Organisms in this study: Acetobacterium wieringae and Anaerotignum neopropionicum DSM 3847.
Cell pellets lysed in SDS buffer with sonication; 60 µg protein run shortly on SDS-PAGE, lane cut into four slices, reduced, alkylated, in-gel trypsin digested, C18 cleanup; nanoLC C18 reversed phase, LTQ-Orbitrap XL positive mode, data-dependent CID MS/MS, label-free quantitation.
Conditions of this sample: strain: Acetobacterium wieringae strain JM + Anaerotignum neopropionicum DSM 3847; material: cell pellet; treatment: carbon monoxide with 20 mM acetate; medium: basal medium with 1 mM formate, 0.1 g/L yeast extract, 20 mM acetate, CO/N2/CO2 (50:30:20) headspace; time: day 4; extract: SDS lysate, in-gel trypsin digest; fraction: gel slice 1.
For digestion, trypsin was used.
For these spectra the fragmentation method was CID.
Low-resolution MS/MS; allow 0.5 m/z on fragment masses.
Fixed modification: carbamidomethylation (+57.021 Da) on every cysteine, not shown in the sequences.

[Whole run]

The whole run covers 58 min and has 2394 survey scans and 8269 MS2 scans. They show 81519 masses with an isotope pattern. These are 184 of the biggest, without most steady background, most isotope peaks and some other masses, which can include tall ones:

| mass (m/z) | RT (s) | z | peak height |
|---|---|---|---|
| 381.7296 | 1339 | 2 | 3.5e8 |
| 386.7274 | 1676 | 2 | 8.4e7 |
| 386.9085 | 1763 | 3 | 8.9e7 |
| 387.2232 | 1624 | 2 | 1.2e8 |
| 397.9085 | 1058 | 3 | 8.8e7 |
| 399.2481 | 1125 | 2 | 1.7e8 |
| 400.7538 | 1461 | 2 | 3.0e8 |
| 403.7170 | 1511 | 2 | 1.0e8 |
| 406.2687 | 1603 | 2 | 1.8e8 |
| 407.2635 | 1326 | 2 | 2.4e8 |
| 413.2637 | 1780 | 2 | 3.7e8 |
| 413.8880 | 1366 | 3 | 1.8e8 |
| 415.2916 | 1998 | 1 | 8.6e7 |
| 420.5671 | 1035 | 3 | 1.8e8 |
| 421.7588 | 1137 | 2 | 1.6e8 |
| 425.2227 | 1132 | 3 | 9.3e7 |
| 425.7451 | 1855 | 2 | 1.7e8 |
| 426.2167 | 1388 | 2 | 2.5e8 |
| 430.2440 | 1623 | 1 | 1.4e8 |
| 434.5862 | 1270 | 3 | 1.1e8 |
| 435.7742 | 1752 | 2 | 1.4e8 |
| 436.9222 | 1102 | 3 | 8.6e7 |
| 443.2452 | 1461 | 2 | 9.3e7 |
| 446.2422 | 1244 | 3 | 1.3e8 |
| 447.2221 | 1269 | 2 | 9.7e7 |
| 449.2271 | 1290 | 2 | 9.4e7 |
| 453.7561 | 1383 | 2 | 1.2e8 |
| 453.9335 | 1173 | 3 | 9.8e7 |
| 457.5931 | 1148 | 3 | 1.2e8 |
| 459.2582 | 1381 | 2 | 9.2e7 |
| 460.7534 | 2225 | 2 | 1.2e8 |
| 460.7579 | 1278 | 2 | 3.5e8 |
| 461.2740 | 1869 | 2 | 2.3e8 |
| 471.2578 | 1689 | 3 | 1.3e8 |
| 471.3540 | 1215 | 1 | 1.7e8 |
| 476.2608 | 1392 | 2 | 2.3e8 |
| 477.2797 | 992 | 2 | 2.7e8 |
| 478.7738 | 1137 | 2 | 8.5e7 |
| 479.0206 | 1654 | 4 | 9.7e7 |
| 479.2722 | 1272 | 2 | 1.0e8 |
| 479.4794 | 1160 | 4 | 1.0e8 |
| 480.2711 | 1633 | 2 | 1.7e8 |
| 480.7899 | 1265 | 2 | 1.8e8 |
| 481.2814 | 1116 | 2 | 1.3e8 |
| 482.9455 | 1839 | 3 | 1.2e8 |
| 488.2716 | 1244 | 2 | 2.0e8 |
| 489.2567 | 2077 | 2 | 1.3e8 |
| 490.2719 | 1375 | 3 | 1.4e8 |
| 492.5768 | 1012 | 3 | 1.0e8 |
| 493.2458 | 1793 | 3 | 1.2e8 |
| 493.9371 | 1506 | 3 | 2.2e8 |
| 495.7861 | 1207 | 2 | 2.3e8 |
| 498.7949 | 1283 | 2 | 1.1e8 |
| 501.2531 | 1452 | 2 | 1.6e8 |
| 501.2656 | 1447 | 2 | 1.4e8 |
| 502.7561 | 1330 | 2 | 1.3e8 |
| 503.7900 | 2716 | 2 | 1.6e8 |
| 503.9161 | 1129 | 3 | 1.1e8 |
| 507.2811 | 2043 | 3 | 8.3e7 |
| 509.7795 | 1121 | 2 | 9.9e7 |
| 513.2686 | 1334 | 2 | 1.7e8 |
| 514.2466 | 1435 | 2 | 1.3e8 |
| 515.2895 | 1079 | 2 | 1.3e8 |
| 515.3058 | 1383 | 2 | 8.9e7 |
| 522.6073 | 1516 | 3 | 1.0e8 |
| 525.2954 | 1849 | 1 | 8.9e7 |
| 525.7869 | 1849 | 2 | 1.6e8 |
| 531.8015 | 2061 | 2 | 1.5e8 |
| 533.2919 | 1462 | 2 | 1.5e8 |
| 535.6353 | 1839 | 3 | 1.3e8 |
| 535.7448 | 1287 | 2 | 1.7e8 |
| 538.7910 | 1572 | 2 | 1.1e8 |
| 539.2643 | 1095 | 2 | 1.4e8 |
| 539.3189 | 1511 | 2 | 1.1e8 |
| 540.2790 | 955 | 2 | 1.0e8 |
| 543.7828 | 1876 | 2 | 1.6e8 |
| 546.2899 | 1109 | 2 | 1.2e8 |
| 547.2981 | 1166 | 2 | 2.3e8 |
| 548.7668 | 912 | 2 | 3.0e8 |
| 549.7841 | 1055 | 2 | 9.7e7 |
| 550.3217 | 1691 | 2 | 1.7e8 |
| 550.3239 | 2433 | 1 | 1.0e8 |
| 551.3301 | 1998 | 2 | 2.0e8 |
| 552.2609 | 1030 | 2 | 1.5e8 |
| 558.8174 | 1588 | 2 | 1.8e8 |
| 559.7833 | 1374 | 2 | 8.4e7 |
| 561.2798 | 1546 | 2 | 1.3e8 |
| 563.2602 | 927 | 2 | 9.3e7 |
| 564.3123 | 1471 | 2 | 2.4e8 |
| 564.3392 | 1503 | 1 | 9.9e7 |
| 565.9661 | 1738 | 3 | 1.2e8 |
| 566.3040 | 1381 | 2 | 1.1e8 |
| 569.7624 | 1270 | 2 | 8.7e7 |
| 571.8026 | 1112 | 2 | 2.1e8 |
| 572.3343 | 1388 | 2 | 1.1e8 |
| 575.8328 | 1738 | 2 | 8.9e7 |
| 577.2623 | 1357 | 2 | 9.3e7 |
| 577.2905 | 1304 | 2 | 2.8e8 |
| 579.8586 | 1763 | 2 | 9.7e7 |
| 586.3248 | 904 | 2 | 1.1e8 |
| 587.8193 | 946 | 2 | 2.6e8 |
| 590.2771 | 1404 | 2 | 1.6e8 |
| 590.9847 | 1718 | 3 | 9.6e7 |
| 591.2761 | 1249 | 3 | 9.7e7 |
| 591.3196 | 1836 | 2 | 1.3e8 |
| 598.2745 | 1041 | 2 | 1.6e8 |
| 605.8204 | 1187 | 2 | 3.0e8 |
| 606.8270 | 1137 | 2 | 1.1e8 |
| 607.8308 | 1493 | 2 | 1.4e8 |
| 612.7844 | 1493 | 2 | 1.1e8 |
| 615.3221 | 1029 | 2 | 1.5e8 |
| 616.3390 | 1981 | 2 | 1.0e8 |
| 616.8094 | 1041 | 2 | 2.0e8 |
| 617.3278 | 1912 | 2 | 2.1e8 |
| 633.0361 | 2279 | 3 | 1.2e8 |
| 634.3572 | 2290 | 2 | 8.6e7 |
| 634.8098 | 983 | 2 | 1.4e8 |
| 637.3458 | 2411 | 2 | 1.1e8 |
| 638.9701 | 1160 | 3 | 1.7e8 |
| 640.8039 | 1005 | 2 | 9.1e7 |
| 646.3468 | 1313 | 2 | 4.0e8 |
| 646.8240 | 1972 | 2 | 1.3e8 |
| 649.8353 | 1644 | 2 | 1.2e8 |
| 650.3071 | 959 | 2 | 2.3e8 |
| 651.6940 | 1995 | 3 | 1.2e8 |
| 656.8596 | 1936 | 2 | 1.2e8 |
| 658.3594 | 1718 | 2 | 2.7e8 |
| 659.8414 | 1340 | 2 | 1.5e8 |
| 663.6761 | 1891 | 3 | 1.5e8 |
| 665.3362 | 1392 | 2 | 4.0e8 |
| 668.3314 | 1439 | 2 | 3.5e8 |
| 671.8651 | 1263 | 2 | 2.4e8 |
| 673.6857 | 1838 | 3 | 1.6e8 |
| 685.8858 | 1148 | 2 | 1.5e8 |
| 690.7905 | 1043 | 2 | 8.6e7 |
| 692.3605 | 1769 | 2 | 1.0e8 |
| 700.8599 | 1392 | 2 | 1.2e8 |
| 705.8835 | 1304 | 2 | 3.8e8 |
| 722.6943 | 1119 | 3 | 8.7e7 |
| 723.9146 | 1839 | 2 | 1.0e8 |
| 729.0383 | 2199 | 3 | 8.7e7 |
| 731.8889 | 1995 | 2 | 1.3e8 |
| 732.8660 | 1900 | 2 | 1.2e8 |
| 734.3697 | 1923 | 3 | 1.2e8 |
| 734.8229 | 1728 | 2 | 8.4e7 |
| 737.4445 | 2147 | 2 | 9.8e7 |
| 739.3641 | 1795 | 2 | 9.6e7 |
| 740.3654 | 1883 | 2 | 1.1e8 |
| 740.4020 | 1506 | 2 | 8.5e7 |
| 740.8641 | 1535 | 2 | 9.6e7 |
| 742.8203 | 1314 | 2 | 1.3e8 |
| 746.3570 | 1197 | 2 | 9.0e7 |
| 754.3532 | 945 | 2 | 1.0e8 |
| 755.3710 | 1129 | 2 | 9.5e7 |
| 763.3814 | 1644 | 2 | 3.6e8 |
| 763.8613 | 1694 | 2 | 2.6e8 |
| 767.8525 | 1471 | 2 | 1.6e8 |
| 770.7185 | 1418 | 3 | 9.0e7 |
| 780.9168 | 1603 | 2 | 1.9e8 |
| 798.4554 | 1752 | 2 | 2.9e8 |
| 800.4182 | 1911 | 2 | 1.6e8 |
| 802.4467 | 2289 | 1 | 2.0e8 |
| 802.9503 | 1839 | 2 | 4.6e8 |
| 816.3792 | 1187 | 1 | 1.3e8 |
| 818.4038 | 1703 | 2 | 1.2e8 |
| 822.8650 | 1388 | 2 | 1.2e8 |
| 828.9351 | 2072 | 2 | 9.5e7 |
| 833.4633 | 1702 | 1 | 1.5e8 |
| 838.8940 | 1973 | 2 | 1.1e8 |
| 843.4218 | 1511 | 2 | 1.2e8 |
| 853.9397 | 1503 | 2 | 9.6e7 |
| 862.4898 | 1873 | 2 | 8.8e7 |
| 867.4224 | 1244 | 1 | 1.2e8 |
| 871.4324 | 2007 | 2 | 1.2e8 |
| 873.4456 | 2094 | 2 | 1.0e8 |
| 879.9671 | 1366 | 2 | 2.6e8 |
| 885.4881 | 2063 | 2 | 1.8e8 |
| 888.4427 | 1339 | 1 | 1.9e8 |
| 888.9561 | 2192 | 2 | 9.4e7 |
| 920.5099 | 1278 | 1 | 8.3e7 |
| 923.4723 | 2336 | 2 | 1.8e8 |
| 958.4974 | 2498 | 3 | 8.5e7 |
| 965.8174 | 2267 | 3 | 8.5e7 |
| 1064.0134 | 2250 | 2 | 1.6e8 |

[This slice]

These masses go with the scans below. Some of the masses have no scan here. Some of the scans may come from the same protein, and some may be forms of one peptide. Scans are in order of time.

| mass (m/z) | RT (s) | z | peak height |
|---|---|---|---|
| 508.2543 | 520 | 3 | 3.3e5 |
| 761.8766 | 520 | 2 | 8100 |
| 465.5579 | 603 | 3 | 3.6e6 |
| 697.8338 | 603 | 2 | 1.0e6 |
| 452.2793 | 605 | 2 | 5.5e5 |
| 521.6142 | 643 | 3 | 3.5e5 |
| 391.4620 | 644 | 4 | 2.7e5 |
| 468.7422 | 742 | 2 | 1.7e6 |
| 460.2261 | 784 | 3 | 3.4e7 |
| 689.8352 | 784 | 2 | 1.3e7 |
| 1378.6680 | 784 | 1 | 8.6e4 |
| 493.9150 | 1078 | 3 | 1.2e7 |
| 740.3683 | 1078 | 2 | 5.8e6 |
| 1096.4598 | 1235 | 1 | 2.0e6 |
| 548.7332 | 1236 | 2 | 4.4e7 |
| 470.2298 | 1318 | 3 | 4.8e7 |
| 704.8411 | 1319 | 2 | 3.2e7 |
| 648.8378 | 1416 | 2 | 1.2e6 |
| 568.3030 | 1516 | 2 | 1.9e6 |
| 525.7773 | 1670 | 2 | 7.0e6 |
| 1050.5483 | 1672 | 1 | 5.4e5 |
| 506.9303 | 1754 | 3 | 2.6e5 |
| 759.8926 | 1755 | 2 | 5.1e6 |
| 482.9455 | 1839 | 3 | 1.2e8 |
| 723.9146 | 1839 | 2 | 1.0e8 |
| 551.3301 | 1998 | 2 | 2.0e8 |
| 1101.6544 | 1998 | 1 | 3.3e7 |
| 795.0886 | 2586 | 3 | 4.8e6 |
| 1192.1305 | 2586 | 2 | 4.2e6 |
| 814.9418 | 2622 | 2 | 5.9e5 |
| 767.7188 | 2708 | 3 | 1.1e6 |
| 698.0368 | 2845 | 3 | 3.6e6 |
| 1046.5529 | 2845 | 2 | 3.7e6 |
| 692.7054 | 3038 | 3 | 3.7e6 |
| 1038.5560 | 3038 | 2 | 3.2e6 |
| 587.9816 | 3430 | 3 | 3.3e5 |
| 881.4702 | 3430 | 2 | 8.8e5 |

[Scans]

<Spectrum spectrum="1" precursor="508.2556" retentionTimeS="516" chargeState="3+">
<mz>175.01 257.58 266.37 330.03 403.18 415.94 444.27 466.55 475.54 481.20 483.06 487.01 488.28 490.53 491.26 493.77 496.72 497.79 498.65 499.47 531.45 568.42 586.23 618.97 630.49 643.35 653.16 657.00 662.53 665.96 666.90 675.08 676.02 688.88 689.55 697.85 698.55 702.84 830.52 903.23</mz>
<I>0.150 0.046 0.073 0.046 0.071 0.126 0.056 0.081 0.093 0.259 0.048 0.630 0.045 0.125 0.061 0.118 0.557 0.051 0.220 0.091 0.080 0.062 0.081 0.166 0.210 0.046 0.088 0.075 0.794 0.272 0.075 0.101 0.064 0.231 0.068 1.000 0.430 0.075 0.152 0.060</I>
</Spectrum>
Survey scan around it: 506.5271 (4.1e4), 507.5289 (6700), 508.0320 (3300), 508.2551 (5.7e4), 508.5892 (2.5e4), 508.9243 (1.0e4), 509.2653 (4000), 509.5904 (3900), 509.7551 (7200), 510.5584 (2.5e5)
Labelled peaks:
- y1, 175.01
- y3, 403.18
- y4, 531.45
- y4²⁺, 266.37
- y7, 830.52
- y7²⁺, 415.94
- y8²⁺, 466.55
- y10²⁺, 568.42
- y11²⁺, 618.97
- y12²⁺, 662.53
- y13²⁺, 697.85
- b10²⁺, 496.72
- b13²⁺, 675.08
- y13-H2O²⁺, 688.88
- b13-H2O²⁺, 665.96
Ranking:
#1 KASTGM(+15.99)TPSDKIDR (near certain)

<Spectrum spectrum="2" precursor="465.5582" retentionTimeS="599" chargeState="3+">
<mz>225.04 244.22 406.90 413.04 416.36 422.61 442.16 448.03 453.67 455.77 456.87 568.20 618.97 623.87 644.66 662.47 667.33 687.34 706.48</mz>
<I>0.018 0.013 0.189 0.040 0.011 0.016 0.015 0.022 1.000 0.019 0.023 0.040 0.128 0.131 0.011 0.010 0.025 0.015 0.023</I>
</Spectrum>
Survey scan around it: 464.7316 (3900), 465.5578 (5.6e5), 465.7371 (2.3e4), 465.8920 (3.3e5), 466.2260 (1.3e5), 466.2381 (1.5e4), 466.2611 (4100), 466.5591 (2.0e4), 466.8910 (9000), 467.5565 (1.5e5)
Labelled peaks:
- y10²⁺, 568.20
- y11²⁺, 618.97
- y11³⁺, 413.04
- y7-H2O²⁺ or y11-H2O³⁺, 406.90
Ranking:
#1 ASTGM(+15.99)TPSDKIDR (very likely)

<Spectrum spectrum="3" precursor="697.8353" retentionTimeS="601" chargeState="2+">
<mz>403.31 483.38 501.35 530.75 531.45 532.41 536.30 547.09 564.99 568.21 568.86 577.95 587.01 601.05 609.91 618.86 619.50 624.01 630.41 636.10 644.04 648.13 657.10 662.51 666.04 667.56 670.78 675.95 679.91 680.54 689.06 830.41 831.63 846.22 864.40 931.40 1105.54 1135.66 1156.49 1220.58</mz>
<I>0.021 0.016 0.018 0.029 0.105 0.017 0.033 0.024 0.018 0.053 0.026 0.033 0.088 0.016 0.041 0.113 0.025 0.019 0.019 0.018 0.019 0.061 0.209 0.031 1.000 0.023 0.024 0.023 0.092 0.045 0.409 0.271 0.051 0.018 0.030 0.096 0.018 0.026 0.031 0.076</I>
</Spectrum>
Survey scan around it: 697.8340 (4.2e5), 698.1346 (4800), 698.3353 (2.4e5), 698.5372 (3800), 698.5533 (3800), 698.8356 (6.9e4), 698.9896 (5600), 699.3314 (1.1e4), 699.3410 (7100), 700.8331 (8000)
Compared with scan 1, this peptide measures about 128.09 Da lighter. The peaks in common include scan 1's y3, y4, y7 and y11²⁺.
Labelled peaks:
- y3, 403.31
- y4, 531.45
- y7, 830.41
- y8, 931.40
- y10, 1135.66
- y11²⁺, 618.86
- b9, 864.40
- b11, 1105.54
- b12, 1220.58
- y11-H2O²⁺, 609.91
- p-H2O²⁺, 689.06
- y4 M+1, 532.41
Ranking:
#1 ASTGM(+15.99)TPSDKIDR (near certain)

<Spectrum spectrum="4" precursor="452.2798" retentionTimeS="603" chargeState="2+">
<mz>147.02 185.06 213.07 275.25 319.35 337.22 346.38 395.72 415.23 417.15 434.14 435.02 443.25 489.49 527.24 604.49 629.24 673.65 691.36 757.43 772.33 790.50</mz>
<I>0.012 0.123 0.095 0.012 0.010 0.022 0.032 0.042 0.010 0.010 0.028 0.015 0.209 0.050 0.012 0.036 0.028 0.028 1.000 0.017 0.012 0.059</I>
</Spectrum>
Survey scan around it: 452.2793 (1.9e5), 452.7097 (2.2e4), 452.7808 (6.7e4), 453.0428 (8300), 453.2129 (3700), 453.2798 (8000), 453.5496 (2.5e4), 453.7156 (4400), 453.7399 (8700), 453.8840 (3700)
Labelled peaks:
- y2, 275.25
- y4, 489.49
- y5, 604.49
- y6, 691.36
- y6²⁺, 346.38
- y7, 790.50
- y7²⁺, 395.72
- b2, 213.07
- b4, 415.23
- b6, 629.24
- b7, 757.43
- y6-H2O²⁺, 337.22
- a2, 185.06
- p-H2O²⁺, 443.25
Ranking:
#1 IVSDTIKK (near certain)

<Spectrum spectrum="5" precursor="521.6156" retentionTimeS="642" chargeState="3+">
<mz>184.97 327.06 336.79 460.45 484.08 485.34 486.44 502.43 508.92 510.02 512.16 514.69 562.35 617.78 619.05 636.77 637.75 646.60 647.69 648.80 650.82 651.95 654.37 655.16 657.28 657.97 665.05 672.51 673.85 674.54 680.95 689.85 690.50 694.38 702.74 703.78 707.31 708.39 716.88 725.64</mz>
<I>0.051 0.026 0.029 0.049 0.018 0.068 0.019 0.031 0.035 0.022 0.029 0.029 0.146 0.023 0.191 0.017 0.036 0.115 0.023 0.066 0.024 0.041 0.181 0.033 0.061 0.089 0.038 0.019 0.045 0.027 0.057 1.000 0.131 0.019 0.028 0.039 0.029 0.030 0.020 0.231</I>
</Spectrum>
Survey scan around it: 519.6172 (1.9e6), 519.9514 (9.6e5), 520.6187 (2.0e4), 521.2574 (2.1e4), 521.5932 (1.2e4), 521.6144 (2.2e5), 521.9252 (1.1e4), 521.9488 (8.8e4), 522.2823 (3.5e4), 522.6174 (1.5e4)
Labelled peaks:
- y10²⁺, 562.35
- y11²⁺, 619.05
- y13²⁺, 689.85
- y14²⁺, 725.64
- b4, 327.06
- y12²⁺ or y6-H2O, 654.37
Ranking:
#1 LAAAIAQHDGNKPEK (near certain)

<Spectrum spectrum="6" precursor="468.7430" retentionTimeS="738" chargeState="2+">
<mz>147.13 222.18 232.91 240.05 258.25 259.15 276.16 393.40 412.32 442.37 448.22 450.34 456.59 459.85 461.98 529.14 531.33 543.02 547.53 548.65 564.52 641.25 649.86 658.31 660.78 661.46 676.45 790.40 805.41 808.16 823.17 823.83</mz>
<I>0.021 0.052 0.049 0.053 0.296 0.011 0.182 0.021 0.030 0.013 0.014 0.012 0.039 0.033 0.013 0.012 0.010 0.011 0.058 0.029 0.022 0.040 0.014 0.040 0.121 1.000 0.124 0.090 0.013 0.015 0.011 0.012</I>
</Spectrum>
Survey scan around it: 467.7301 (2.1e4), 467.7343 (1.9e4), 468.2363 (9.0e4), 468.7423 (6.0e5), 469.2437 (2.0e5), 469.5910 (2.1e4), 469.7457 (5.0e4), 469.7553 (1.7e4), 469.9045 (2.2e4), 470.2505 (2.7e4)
Labelled peaks:
- y1, 147.13
- y2, 276.16
- y4, 547.53
- y5, 676.45
- y6²⁺, 412.32
- b5, 661.46
- b6, 790.40
- y2-H2O, 258.25
- y5-H2O, 658.31
- p-H2O²⁺, 459.85
Ranking:
#1 LFERDEK (near certain)

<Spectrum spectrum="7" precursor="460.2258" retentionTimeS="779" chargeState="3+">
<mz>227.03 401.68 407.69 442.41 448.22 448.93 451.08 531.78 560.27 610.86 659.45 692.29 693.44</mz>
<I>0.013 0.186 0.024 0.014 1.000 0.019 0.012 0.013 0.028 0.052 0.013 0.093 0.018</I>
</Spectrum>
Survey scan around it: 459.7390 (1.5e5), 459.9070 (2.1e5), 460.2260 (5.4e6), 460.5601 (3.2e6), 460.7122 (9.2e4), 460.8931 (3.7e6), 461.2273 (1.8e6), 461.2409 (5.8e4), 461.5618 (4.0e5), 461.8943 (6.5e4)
Compared with scan 2, the neutral mass is about 16.00 Da lighter. Shifted by that mass, divided by the ion's charge: scan 2's y10²⁺ to 560.27, y11²⁺ to 610.86, y11³⁺ to 407.69.
Labelled peaks:
- y10²⁺, 560.27
- y11²⁺, 610.86
- y11³⁺, 407.69
- b5, 448.22
- y11-H2O³⁺, 401.68
Ranking:
#1 ASTGMTPSDKIDR (very likely)

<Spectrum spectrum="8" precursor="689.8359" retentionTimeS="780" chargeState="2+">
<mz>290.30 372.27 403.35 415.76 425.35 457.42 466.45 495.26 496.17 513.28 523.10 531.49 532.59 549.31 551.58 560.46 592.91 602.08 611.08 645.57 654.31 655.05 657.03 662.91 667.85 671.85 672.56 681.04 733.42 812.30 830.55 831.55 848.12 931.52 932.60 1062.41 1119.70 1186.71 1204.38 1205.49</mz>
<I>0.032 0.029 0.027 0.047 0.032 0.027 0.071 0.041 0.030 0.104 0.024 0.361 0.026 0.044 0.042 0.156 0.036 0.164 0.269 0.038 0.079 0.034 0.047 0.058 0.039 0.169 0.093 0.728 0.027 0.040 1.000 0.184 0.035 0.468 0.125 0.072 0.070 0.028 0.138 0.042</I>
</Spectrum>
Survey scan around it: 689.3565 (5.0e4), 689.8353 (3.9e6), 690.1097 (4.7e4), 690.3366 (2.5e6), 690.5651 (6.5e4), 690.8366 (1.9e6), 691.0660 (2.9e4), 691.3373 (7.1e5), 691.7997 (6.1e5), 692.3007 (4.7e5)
Against scan 3, the neutral mass is about 16.00 Da lighter. Recurring here: scan 3's y3, y4, y7 and y8. Shifted by that mass, divided by the ion's charge: that scan's b12 to 1204.38, y10 to 1119.70, y11²⁺ to 611.08.
Labelled peaks:
- y2, 290.30
- y3, 403.35
- y4, 531.49
- y7, 830.55
- y7²⁺, 415.76
- y8, 931.52
- y8²⁺, 466.45
- y9, 1062.41
- y10, 1119.70
- y10²⁺, 560.46
- y11²⁺, 611.08
- y12²⁺, 654.31
- b6, 549.31
- b12, 1204.38
- y4-H2O, 513.28
- y11-H2O²⁺, 602.08
- b12-H2O, 1186.71
- p-H2O²⁺, 681.04
- y4 M+1, 532.59
- y7 M+1, 831.55
- y8 M+1, 932.60
- b12 M+1, 1205.49
Ranking:
#1 ASTGMTPSDKIDR (near certain)

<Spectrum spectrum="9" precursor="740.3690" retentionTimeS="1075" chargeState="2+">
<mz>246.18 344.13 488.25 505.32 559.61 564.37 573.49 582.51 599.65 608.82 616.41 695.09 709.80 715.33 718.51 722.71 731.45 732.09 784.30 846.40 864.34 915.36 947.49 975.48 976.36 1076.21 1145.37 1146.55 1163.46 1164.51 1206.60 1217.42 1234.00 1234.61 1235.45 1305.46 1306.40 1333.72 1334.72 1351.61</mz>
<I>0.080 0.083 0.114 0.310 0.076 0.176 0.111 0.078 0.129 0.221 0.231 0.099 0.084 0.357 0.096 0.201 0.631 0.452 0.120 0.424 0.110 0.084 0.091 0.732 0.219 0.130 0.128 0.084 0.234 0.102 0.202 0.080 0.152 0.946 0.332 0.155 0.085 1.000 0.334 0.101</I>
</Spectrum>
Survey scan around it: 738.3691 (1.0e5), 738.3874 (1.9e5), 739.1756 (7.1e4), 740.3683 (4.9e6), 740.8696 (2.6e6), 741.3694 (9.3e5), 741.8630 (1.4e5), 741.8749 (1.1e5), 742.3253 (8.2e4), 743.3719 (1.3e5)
Labelled peaks:
- y2, 246.18
- y5, 505.32
- y8, 864.34
- b5, 616.41
- b6, 715.33
- b7, 846.40
- b8, 975.48
- b10, 1163.46
- b10²⁺, 582.51
- b11, 1234.61
- b12, 1333.72
- b11-NH3, 1217.42
- a8, 947.49
- a11, 1206.60
- p-H2O²⁺, 731.45
- b8 M+1, 976.36
- b10 M+1, 1164.51
- b11 M+1, 1235.45
- b12 M+1, 1334.72
Ranking:
#1 RLGCEVMETSAVK (near certain)

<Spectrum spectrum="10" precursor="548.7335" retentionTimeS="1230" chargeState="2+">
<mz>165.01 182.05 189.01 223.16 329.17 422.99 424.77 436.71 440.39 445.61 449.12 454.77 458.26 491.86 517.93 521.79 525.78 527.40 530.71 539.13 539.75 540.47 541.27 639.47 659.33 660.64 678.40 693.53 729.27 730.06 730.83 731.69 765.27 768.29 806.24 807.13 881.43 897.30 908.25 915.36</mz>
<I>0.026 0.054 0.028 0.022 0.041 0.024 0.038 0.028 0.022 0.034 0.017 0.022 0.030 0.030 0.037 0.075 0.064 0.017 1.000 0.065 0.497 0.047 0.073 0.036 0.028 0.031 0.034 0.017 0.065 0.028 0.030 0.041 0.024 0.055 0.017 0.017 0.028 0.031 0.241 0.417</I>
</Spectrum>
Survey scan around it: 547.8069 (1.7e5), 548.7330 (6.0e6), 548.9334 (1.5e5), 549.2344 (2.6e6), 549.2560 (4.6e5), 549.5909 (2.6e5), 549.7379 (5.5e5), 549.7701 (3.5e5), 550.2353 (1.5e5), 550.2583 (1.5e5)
Labelled peaks:
- y1, 182.05
- y2, 329.17
- y4, 541.27
- y5, 678.40
- y7, 908.25
- y7²⁺, 454.77
- b2, 189.01
- b7, 768.29
- b8, 915.36
- b8-H2O, 897.30
- p-H2O²⁺, 539.75
Ranking:
#1 STTEHPDFY (near certain)

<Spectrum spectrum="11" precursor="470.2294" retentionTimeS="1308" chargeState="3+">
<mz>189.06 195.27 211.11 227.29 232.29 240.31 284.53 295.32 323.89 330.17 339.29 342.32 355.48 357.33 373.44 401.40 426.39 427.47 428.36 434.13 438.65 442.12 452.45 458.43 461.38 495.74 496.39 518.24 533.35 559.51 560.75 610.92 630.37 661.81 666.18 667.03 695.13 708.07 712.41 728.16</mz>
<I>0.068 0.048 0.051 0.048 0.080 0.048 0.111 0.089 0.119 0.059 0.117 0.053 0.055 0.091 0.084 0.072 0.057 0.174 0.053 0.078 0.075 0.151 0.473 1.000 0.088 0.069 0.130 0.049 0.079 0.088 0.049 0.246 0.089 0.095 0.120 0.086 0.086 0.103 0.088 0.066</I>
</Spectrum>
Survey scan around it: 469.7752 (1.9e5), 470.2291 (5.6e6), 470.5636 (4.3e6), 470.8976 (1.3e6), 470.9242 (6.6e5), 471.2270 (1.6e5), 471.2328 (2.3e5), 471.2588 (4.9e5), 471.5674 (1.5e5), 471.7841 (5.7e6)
Labelled peaks:
- y7²⁺, 427.47
- y8²⁺, 495.74
- y10²⁺, 610.92
- y11²⁺, 661.81
- b2, 189.06
- b8²⁺, 458.43
Ranking:
#1 STTEHPDFYAIK (very likely)

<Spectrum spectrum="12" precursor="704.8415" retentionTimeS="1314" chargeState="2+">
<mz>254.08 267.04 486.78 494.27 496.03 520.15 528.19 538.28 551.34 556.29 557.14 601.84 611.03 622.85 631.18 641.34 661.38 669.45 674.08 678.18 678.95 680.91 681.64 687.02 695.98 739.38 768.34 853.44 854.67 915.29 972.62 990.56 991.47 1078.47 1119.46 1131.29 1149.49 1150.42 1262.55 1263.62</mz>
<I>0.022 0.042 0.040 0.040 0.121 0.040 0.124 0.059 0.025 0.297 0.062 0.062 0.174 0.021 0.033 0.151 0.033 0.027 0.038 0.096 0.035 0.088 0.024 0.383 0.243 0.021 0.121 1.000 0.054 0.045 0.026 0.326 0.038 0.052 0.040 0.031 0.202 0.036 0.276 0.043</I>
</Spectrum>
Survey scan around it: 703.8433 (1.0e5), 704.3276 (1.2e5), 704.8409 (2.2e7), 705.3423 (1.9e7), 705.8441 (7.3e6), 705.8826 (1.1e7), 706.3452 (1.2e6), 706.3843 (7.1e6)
The same neutral mass as scan 11, at another charge and at about the same time. Recurring here: that scan's y8²⁺, y10²⁺ and y11²⁺.
Labelled peaks:
- y4, 494.27
- y5, 641.34
- y7, 853.44
- y8, 990.56
- y8²⁺, 496.03
- y9, 1119.46
- y10²⁺, 611.03
- y11²⁺, 661.38
- b5, 556.29
- b7, 768.34
- b8, 915.29
- b9, 1078.47
- b10, 1149.49
- b11, 1262.55
- y6-NH3, 739.38
- y8-H2O, 972.62
- y8-H2O²⁺, 486.78
- y9-H2O²⁺, 551.34
- y10-H2O²⁺, 601.84
- b5-H2O, 538.28
- a5, 528.19
- p-H2O²⁺, 695.98
- b5 M+1, 557.14
- y8 M+1, 991.47
- b10 M+1, 1150.42
- b11 M+1, 1263.62
Ranking:
#1 STTEHPDFYAIK (near certain)

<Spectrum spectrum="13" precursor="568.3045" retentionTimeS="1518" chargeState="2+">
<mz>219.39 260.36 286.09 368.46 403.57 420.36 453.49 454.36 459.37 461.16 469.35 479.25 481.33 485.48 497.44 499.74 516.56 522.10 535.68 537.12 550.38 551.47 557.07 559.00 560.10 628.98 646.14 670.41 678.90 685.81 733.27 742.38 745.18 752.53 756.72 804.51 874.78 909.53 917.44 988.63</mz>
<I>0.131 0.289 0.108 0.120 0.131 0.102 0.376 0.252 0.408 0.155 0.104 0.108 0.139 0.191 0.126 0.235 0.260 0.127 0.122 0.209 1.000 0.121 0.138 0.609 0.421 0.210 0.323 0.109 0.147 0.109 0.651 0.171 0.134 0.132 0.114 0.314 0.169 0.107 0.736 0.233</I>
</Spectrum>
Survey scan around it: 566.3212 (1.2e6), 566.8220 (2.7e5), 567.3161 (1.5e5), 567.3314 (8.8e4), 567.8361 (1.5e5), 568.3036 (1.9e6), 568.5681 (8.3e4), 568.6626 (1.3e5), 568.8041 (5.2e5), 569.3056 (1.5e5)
Labelled peaks:
- y6, 733.27
- y7, 804.51
- y8, 917.44
- y8²⁺, 459.37
- b6, 646.14
- b7-NH3, 742.38
- p-H2O²⁺, 559.00
Ranking:
#1 AFLANEIETK (very likely)

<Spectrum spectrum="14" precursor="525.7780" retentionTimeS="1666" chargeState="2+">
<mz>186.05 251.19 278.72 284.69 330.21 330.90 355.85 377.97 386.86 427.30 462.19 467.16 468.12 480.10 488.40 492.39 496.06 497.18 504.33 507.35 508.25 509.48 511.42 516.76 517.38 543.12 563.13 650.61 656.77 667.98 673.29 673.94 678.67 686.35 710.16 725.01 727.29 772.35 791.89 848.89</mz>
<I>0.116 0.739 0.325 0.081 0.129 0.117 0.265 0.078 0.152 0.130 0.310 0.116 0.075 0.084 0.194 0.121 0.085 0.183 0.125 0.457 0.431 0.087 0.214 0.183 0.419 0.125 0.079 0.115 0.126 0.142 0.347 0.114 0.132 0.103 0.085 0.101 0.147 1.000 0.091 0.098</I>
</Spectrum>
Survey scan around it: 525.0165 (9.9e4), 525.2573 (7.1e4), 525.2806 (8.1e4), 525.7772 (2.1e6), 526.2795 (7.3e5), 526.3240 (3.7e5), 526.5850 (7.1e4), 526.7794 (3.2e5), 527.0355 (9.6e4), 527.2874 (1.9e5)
Labelled peaks:
- y4, 488.40
- y6, 673.29
- y7, 772.35
- y7²⁺, 386.86
- b4, 492.39
- b5, 563.13
- a2, 251.19
- p-H2O²⁺, 516.76
Ranking:
#1 DYVNADLLK (near certain)

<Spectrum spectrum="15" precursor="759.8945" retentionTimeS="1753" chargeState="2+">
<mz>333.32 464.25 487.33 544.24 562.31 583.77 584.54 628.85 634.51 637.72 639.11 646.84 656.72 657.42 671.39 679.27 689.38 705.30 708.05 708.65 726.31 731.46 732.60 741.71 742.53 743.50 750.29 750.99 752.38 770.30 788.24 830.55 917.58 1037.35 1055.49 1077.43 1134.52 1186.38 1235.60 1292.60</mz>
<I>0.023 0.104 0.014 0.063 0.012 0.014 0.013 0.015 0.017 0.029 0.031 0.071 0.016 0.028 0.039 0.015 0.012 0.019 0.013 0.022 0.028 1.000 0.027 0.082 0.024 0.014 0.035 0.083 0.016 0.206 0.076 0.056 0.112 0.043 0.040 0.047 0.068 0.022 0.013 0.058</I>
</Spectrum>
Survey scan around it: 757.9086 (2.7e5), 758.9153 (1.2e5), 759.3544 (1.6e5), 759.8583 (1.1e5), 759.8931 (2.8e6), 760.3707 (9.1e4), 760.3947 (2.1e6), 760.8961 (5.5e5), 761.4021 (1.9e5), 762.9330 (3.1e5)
Labelled peaks:
- y3, 333.32
- y4, 464.25
- y7, 731.46
- y8, 830.55
- y9, 917.58
- y10, 1077.43
- y11, 1134.52
- y13, 1292.60
- y13²⁺, 646.84
- b7, 689.38
- b8, 788.24
- b11, 1055.49
- b12, 1186.38
- b7-H2O, 671.39
- b8-H2O, 770.30
- b11-H2O, 1037.35
- p-H2O²⁺, 750.99
- y7 M+1, 732.60
Ranking:
#1 LIGTGCSVPGIMASR (near certain)

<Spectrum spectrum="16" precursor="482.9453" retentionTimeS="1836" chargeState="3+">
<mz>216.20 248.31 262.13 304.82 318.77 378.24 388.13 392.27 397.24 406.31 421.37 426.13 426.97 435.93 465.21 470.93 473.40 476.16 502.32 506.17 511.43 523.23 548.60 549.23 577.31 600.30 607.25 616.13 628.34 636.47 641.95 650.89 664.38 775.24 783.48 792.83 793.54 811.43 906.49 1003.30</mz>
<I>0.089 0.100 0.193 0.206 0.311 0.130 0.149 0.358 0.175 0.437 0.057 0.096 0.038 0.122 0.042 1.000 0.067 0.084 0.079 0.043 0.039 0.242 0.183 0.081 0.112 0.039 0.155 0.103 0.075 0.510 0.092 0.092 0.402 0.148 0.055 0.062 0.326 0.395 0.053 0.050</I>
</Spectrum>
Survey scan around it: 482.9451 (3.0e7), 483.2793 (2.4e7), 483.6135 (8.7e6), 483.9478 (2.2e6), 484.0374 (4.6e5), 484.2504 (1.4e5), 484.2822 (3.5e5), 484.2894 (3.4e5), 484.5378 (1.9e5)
Labelled peaks:
- y2, 248.31
- y4, 476.16
- y5, 577.31
- y6, 664.38
- y7, 811.43
- y7²⁺, 406.31
- y9²⁺, 511.43
- b2, 216.20
- b5, 523.23
- b5²⁺, 262.13
- b6, 636.47
- b6²⁺, 318.77
- b7, 783.48
- b7²⁺, 392.27
- b8²⁺, 435.93
- b11²⁺, 600.30
- b12²⁺, 650.89
- y7-H2O²⁺, 397.24
- y8-H2O, 906.49
- y9-H2O²⁺, 502.32
- b12-H2O²⁺, 641.95
Ranking:
#1 SKPLPIFSTDITK (near certain)

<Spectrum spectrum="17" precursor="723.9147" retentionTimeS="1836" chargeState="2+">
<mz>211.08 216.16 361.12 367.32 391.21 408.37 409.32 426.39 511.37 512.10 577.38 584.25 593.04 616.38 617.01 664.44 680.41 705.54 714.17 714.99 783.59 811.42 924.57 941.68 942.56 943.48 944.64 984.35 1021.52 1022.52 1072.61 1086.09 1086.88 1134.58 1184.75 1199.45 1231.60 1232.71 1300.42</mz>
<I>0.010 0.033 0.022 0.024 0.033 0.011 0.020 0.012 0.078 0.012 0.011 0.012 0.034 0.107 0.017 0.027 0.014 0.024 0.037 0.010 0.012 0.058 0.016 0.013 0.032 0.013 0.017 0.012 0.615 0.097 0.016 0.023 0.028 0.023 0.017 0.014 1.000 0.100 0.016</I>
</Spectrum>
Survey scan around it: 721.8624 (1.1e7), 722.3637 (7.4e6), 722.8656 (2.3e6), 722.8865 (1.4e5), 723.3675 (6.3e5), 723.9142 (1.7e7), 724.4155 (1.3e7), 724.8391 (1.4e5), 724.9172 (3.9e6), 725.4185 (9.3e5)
The same neutral mass as scan 16, at another charge and at about the same time. The peaks in common include scan 16's b2, y6, y7 and y9²⁺.
Labelled peaks:
- y3, 361.12
- y6, 664.44
- y7, 811.42
- y9, 1021.52
- y9²⁺, 511.37
- y10, 1134.58
- y11, 1231.60
- y11²⁺, 616.38
- b2, 216.16
- y9 M+1, 1022.52
- y11 M+1, 1232.71
Ranking:
#1 SKPLPIFSTDITK (near certain)

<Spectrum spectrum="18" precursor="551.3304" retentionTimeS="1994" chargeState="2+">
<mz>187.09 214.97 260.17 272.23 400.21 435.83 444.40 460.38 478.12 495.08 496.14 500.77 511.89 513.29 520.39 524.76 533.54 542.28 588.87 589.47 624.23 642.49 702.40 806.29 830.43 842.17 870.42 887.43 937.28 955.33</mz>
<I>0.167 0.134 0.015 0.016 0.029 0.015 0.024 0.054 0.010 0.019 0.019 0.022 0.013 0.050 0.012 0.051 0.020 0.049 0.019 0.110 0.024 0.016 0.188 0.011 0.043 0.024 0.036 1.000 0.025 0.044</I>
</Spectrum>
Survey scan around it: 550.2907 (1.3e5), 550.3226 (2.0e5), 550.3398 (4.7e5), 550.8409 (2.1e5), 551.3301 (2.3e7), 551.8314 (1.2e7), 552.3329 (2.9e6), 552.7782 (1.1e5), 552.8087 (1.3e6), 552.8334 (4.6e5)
Labelled peaks:
- y2, 260.17
- y4, 460.38
- y5, 589.47
- y6, 702.40
- y7, 830.43
- y8, 887.43
- y8²⁺, 444.40
- y9²⁺, 500.77
- b2, 214.97
- b4, 400.21
- b5, 513.29
- b9, 955.33
- y8-NH3, 870.42
- b6-H2O, 624.23
- a2, 187.09
- p-H2O²⁺, 542.28
Ranking:
#1 TLGQIESIIK (near certain)

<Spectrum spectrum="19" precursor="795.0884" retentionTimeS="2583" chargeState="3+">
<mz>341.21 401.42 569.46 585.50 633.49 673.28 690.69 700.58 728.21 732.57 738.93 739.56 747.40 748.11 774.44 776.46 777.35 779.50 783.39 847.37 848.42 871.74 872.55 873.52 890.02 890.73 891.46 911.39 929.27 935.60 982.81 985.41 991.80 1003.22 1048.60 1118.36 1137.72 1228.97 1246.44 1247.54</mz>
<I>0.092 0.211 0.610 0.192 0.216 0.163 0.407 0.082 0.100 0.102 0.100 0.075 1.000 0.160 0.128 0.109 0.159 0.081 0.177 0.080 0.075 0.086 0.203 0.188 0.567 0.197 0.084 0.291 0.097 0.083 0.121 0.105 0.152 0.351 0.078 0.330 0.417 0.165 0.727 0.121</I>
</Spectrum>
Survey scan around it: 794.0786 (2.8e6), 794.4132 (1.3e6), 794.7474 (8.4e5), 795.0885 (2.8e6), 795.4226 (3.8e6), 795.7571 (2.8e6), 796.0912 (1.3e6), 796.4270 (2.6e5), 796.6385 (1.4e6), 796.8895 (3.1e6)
Labelled peaks:
- y3, 401.42
- y5, 585.50
- y6, 700.58
- y8, 911.39
- y10, 1137.72
- y10²⁺, 569.46
- y11²⁺, 633.49
- y12²⁺, 690.69
- y13²⁺, 747.40
- y15²⁺, 847.37
- y16²⁺, 929.27
- b10, 1118.36
- b11, 1246.44
- b17²⁺, 935.60
- b18²⁺, 991.80
- b19²⁺, 1048.60
- y7-H2O, 779.50
- b6-NH3, 673.28
- b7-NH3, 774.44
- b8-H2O, 872.55
- b11 M+1, 1247.54
Ranking:
#1 LLGENYTVLDQPENPDAILLR (near certain)

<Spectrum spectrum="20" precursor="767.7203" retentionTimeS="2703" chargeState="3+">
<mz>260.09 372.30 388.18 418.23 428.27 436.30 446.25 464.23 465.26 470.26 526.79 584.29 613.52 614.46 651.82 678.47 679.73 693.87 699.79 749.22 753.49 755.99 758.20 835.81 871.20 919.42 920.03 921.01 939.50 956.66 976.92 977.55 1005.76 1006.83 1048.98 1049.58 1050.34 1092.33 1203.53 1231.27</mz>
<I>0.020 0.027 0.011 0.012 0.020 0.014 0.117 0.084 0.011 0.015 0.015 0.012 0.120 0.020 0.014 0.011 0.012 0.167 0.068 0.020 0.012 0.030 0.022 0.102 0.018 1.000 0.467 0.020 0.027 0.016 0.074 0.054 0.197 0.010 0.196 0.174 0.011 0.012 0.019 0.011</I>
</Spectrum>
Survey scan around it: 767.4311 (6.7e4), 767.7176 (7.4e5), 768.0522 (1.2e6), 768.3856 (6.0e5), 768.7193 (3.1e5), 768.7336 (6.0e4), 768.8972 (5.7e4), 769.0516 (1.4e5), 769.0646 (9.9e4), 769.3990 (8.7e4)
Labelled peaks:
- y4, 372.30
- y9, 939.50
- y15²⁺, 835.81
- y17²⁺, 919.42
- y17³⁺, 613.52
- y18²⁺, 976.92
- y19²⁺, 1005.76
- y20²⁺, 1048.98
- y20³⁺, 699.79
- b5, 464.23
- y20-H2O³⁺, 693.87
- b5-H2O, 446.25
- b5 M+1, 465.26
Ranking:
#1 GFSGDPAPFIMELPAYHVPGAK (very likely)

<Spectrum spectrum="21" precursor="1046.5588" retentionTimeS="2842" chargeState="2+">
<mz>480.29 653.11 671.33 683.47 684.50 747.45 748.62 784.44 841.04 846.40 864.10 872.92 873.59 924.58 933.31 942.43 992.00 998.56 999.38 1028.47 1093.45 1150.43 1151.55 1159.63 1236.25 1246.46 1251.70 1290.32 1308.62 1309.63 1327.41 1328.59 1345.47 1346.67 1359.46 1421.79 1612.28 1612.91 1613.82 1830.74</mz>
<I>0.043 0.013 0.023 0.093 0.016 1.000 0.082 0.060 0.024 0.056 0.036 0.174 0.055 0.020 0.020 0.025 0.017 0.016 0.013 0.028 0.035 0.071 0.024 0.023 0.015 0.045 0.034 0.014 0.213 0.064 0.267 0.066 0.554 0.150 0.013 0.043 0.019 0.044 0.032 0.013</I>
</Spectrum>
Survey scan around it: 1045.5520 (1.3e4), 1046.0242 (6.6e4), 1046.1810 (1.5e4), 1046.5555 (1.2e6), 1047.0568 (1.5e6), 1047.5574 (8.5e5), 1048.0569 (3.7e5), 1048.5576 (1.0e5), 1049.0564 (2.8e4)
Labelled peaks:
- y4, 480.29
- y7, 747.45
- y8, 846.40
- y10, 1093.45
- y11, 1150.43
- y12, 1251.70
- y13, 1308.62
- y14, 1421.79
- y17²⁺, 872.92
- b6, 671.33
- b7, 784.44
- b9, 942.43
- b11, 1159.63
- b12, 1246.46
- b13, 1345.47
- b16, 1612.91
- y17-H2O²⁺, 864.10
- b9-H2O, 924.58
- b13-H2O, 1327.41
- y7 M+1, 748.62
- y11 M+1, 1151.55
- y13 M+1, 1309.63
- b13-H2O M+1, 1328.59
- b16 M+1, 1613.82
Ranking:
#1 SFIPLLIGTGCSVPGIM(+15.99)ASR (very likely)

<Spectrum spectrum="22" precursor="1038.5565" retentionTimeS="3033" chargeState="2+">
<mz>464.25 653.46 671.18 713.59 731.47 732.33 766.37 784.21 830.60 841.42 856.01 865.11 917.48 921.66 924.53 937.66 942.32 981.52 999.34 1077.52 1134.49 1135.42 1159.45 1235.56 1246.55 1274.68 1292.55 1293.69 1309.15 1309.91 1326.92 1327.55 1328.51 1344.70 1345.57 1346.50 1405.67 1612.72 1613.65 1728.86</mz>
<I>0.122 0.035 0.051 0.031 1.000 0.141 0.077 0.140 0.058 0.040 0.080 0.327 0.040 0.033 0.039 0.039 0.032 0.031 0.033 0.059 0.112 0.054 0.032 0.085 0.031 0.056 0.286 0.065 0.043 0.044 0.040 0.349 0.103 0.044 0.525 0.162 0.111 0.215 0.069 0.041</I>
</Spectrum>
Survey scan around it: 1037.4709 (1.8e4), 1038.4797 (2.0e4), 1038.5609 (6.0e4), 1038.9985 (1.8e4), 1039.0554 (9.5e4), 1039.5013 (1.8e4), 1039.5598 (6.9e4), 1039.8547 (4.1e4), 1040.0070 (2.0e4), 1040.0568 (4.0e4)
Compared with scan 21, this peptide measures about 16.00 Da lighter. The peaks in common include scan 21's b6, b7, b11, b12, b13 and b16. Shifted by that mass: that scan's y4 to 464.25, y7 to 731.47, y8 to 830.60, y10 to 1077.52, y11 to 1134.49.
Labelled peaks:
- y4, 464.25
- y7, 731.47
- y8, 830.60
- y9, 917.48
- y10, 1077.52
- y11, 1134.49
- y12, 1235.56
- y13, 1292.55
- y14, 1405.67
- y17, 1728.86
- y17²⁺, 865.11
- y18²⁺, 921.66
- b6, 671.18
- b7, 784.21
- b8, 841.42
- b10, 999.34
- b11, 1159.45
- b12, 1246.55
- b13, 1345.57
- b16, 1612.72
- y13-H2O, 1274.68
- y17-H2O²⁺, 856.01
- b6-H2O, 653.46
- b7-H2O, 766.37
- b9-H2O, 924.53
- b10-H2O, 981.52
- b13-H2O, 1327.55
- y7 M+1, 732.33
- y11 M+1, 1135.42
- y13 M+1, 1293.69
- b13-H2O M+1, 1328.51
- b13 M+1, 1346.50
- b16 M+1, 1613.65
Ranking:
#1 SFIPLLIGTGCSVPGIMASR (near certain)

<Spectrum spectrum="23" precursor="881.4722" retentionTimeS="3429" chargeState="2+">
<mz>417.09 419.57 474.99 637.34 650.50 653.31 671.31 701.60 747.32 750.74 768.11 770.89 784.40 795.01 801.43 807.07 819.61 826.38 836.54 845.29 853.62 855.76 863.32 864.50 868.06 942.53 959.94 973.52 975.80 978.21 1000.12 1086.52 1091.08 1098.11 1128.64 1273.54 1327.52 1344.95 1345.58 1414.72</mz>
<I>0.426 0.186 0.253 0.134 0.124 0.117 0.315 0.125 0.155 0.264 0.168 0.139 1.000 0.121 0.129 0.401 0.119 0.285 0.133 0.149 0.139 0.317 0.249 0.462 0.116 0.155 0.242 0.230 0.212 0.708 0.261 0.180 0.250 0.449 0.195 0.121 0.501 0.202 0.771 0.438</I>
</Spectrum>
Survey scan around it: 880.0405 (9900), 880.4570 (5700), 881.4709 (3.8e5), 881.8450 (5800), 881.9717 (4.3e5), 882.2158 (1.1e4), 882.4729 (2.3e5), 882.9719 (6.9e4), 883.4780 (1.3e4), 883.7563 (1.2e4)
Against scan 22, this peptide measures about 314.17 Da lighter. Shared peaks include that scan's b6, b7 and b13. Moved by the same mass: scan 22's y7 to 417.09 (y4 here), y13 to 978.21 (y10 here), y17 to 1414.72 (y14 here).
Labelled peaks:
- y4, 417.09
- y10, 978.21
- y14, 1414.72
- b6, 671.31
- b7, 784.40
- b9, 942.53
- b13, 1345.58
- b6-H2O, 653.31
- b13-H2O, 1327.52
Ranking:
#1 SFIPLLIGTGCSVPGIM (very likely)

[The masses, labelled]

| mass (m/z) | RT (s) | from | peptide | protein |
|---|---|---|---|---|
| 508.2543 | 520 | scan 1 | KASTGM(+15.99)TPSDKIDR | feoB |
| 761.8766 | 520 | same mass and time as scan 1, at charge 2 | KASTGM(+15.99)TPSDKIDR | feoB |
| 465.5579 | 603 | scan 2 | ASTGM(+15.99)TPSDKIDR | feoB |
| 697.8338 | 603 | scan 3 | ASTGM(+15.99)TPSDKIDR | feoB |
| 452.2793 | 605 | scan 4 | IVSDTIKK | feoB |
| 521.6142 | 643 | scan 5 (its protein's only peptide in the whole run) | LAAAIAQHDGNKPEK | dxs (rests on one peptide) |
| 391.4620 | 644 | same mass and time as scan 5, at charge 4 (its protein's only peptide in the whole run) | LAAAIAQHDGNKPEK | dxs (rests on one peptide) |
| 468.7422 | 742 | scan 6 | LFERDEK | feoB |
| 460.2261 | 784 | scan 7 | ASTGMTPSDKIDR | feoB |
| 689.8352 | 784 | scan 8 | ASTGMTPSDKIDR | feoB |
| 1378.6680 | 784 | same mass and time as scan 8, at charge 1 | ASTGMTPSDKIDR | feoB |
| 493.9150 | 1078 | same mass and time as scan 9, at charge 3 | RLGCEVMETSAVK | feoB |
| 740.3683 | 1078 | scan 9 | RLGCEVMETSAVK | feoB |
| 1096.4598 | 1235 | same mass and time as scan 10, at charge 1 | STTEHPDFY | feoB |
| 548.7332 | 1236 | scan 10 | STTEHPDFY | feoB |
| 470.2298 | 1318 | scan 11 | STTEHPDFYAIK | feoB |
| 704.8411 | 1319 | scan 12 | STTEHPDFYAIK | feoB |
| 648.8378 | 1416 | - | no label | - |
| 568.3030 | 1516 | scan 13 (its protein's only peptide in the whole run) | AFLANEIETK | metQ (rests on one peptide) |
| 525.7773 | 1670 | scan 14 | DYVNADLLK | D-3-phosphoglycerate dehydrogenase (A0ABY6HJ54) |
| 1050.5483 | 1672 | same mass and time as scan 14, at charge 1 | DYVNADLLK | D-3-phosphoglycerate dehydrogenase (A0ABY6HJ54) |
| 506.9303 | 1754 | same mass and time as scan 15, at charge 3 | LIGTGCSVPGIMASR | feoB |
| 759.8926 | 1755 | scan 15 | LIGTGCSVPGIMASR | feoB |
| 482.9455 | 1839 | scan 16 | SKPLPIFSTDITK | feoB |
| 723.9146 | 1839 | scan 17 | SKPLPIFSTDITK | feoB |
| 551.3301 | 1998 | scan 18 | TLGQIESIIK | feoB |
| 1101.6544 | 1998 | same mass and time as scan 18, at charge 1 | TLGQIESIIK | feoB |
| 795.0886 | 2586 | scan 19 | LLGENYTVLDQPENPDAILLR | D-3-phosphoglycerate dehydrogenase (A0ABY6HJ54) |
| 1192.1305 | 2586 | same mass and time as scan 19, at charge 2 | LLGENYTVLDQPENPDAILLR | D-3-phosphoglycerate dehydrogenase (A0ABY6HJ54) |
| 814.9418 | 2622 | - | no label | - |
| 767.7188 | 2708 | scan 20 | GFSGDPAPFIMELPAYHVPGAK | feoB |
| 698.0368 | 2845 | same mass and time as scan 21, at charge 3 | SFIPLLIGTGCSVPGIM(+15.99)ASR | feoB |
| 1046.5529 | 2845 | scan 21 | SFIPLLIGTGCSVPGIM(+15.99)ASR | feoB |
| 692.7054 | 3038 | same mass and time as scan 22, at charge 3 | SFIPLLIGTGCSVPGIMASR | feoB |
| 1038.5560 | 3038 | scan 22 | SFIPLLIGTGCSVPGIMASR | feoB |
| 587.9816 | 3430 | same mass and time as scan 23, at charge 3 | SFIPLLIGTGCSVPGIM | feoB |
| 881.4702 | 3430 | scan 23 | SFIPLLIGTGCSVPGIM | feoB |

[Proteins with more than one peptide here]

- Scans 1, 2, 3, 4, 6, 7, 8, 9, 10, 11, 12, 15, 16, 17, 18, 20, 21, 22 and 23: 13 peptides of Ferrous iron transport protein B (feoB, A0ABY6HAG4). These scans cover residues 134-146, 167-189, 192-210, 255-276, 395-414 and 479-500 of its 713 residues.
- Scans 14 and 19: 2 peptides of D-3-phosphoglycerate dehydrogenase (LNN31_03640, A0ABY6HJ54). These scans cover residues 18-38 and 210-218 of its 389 residues.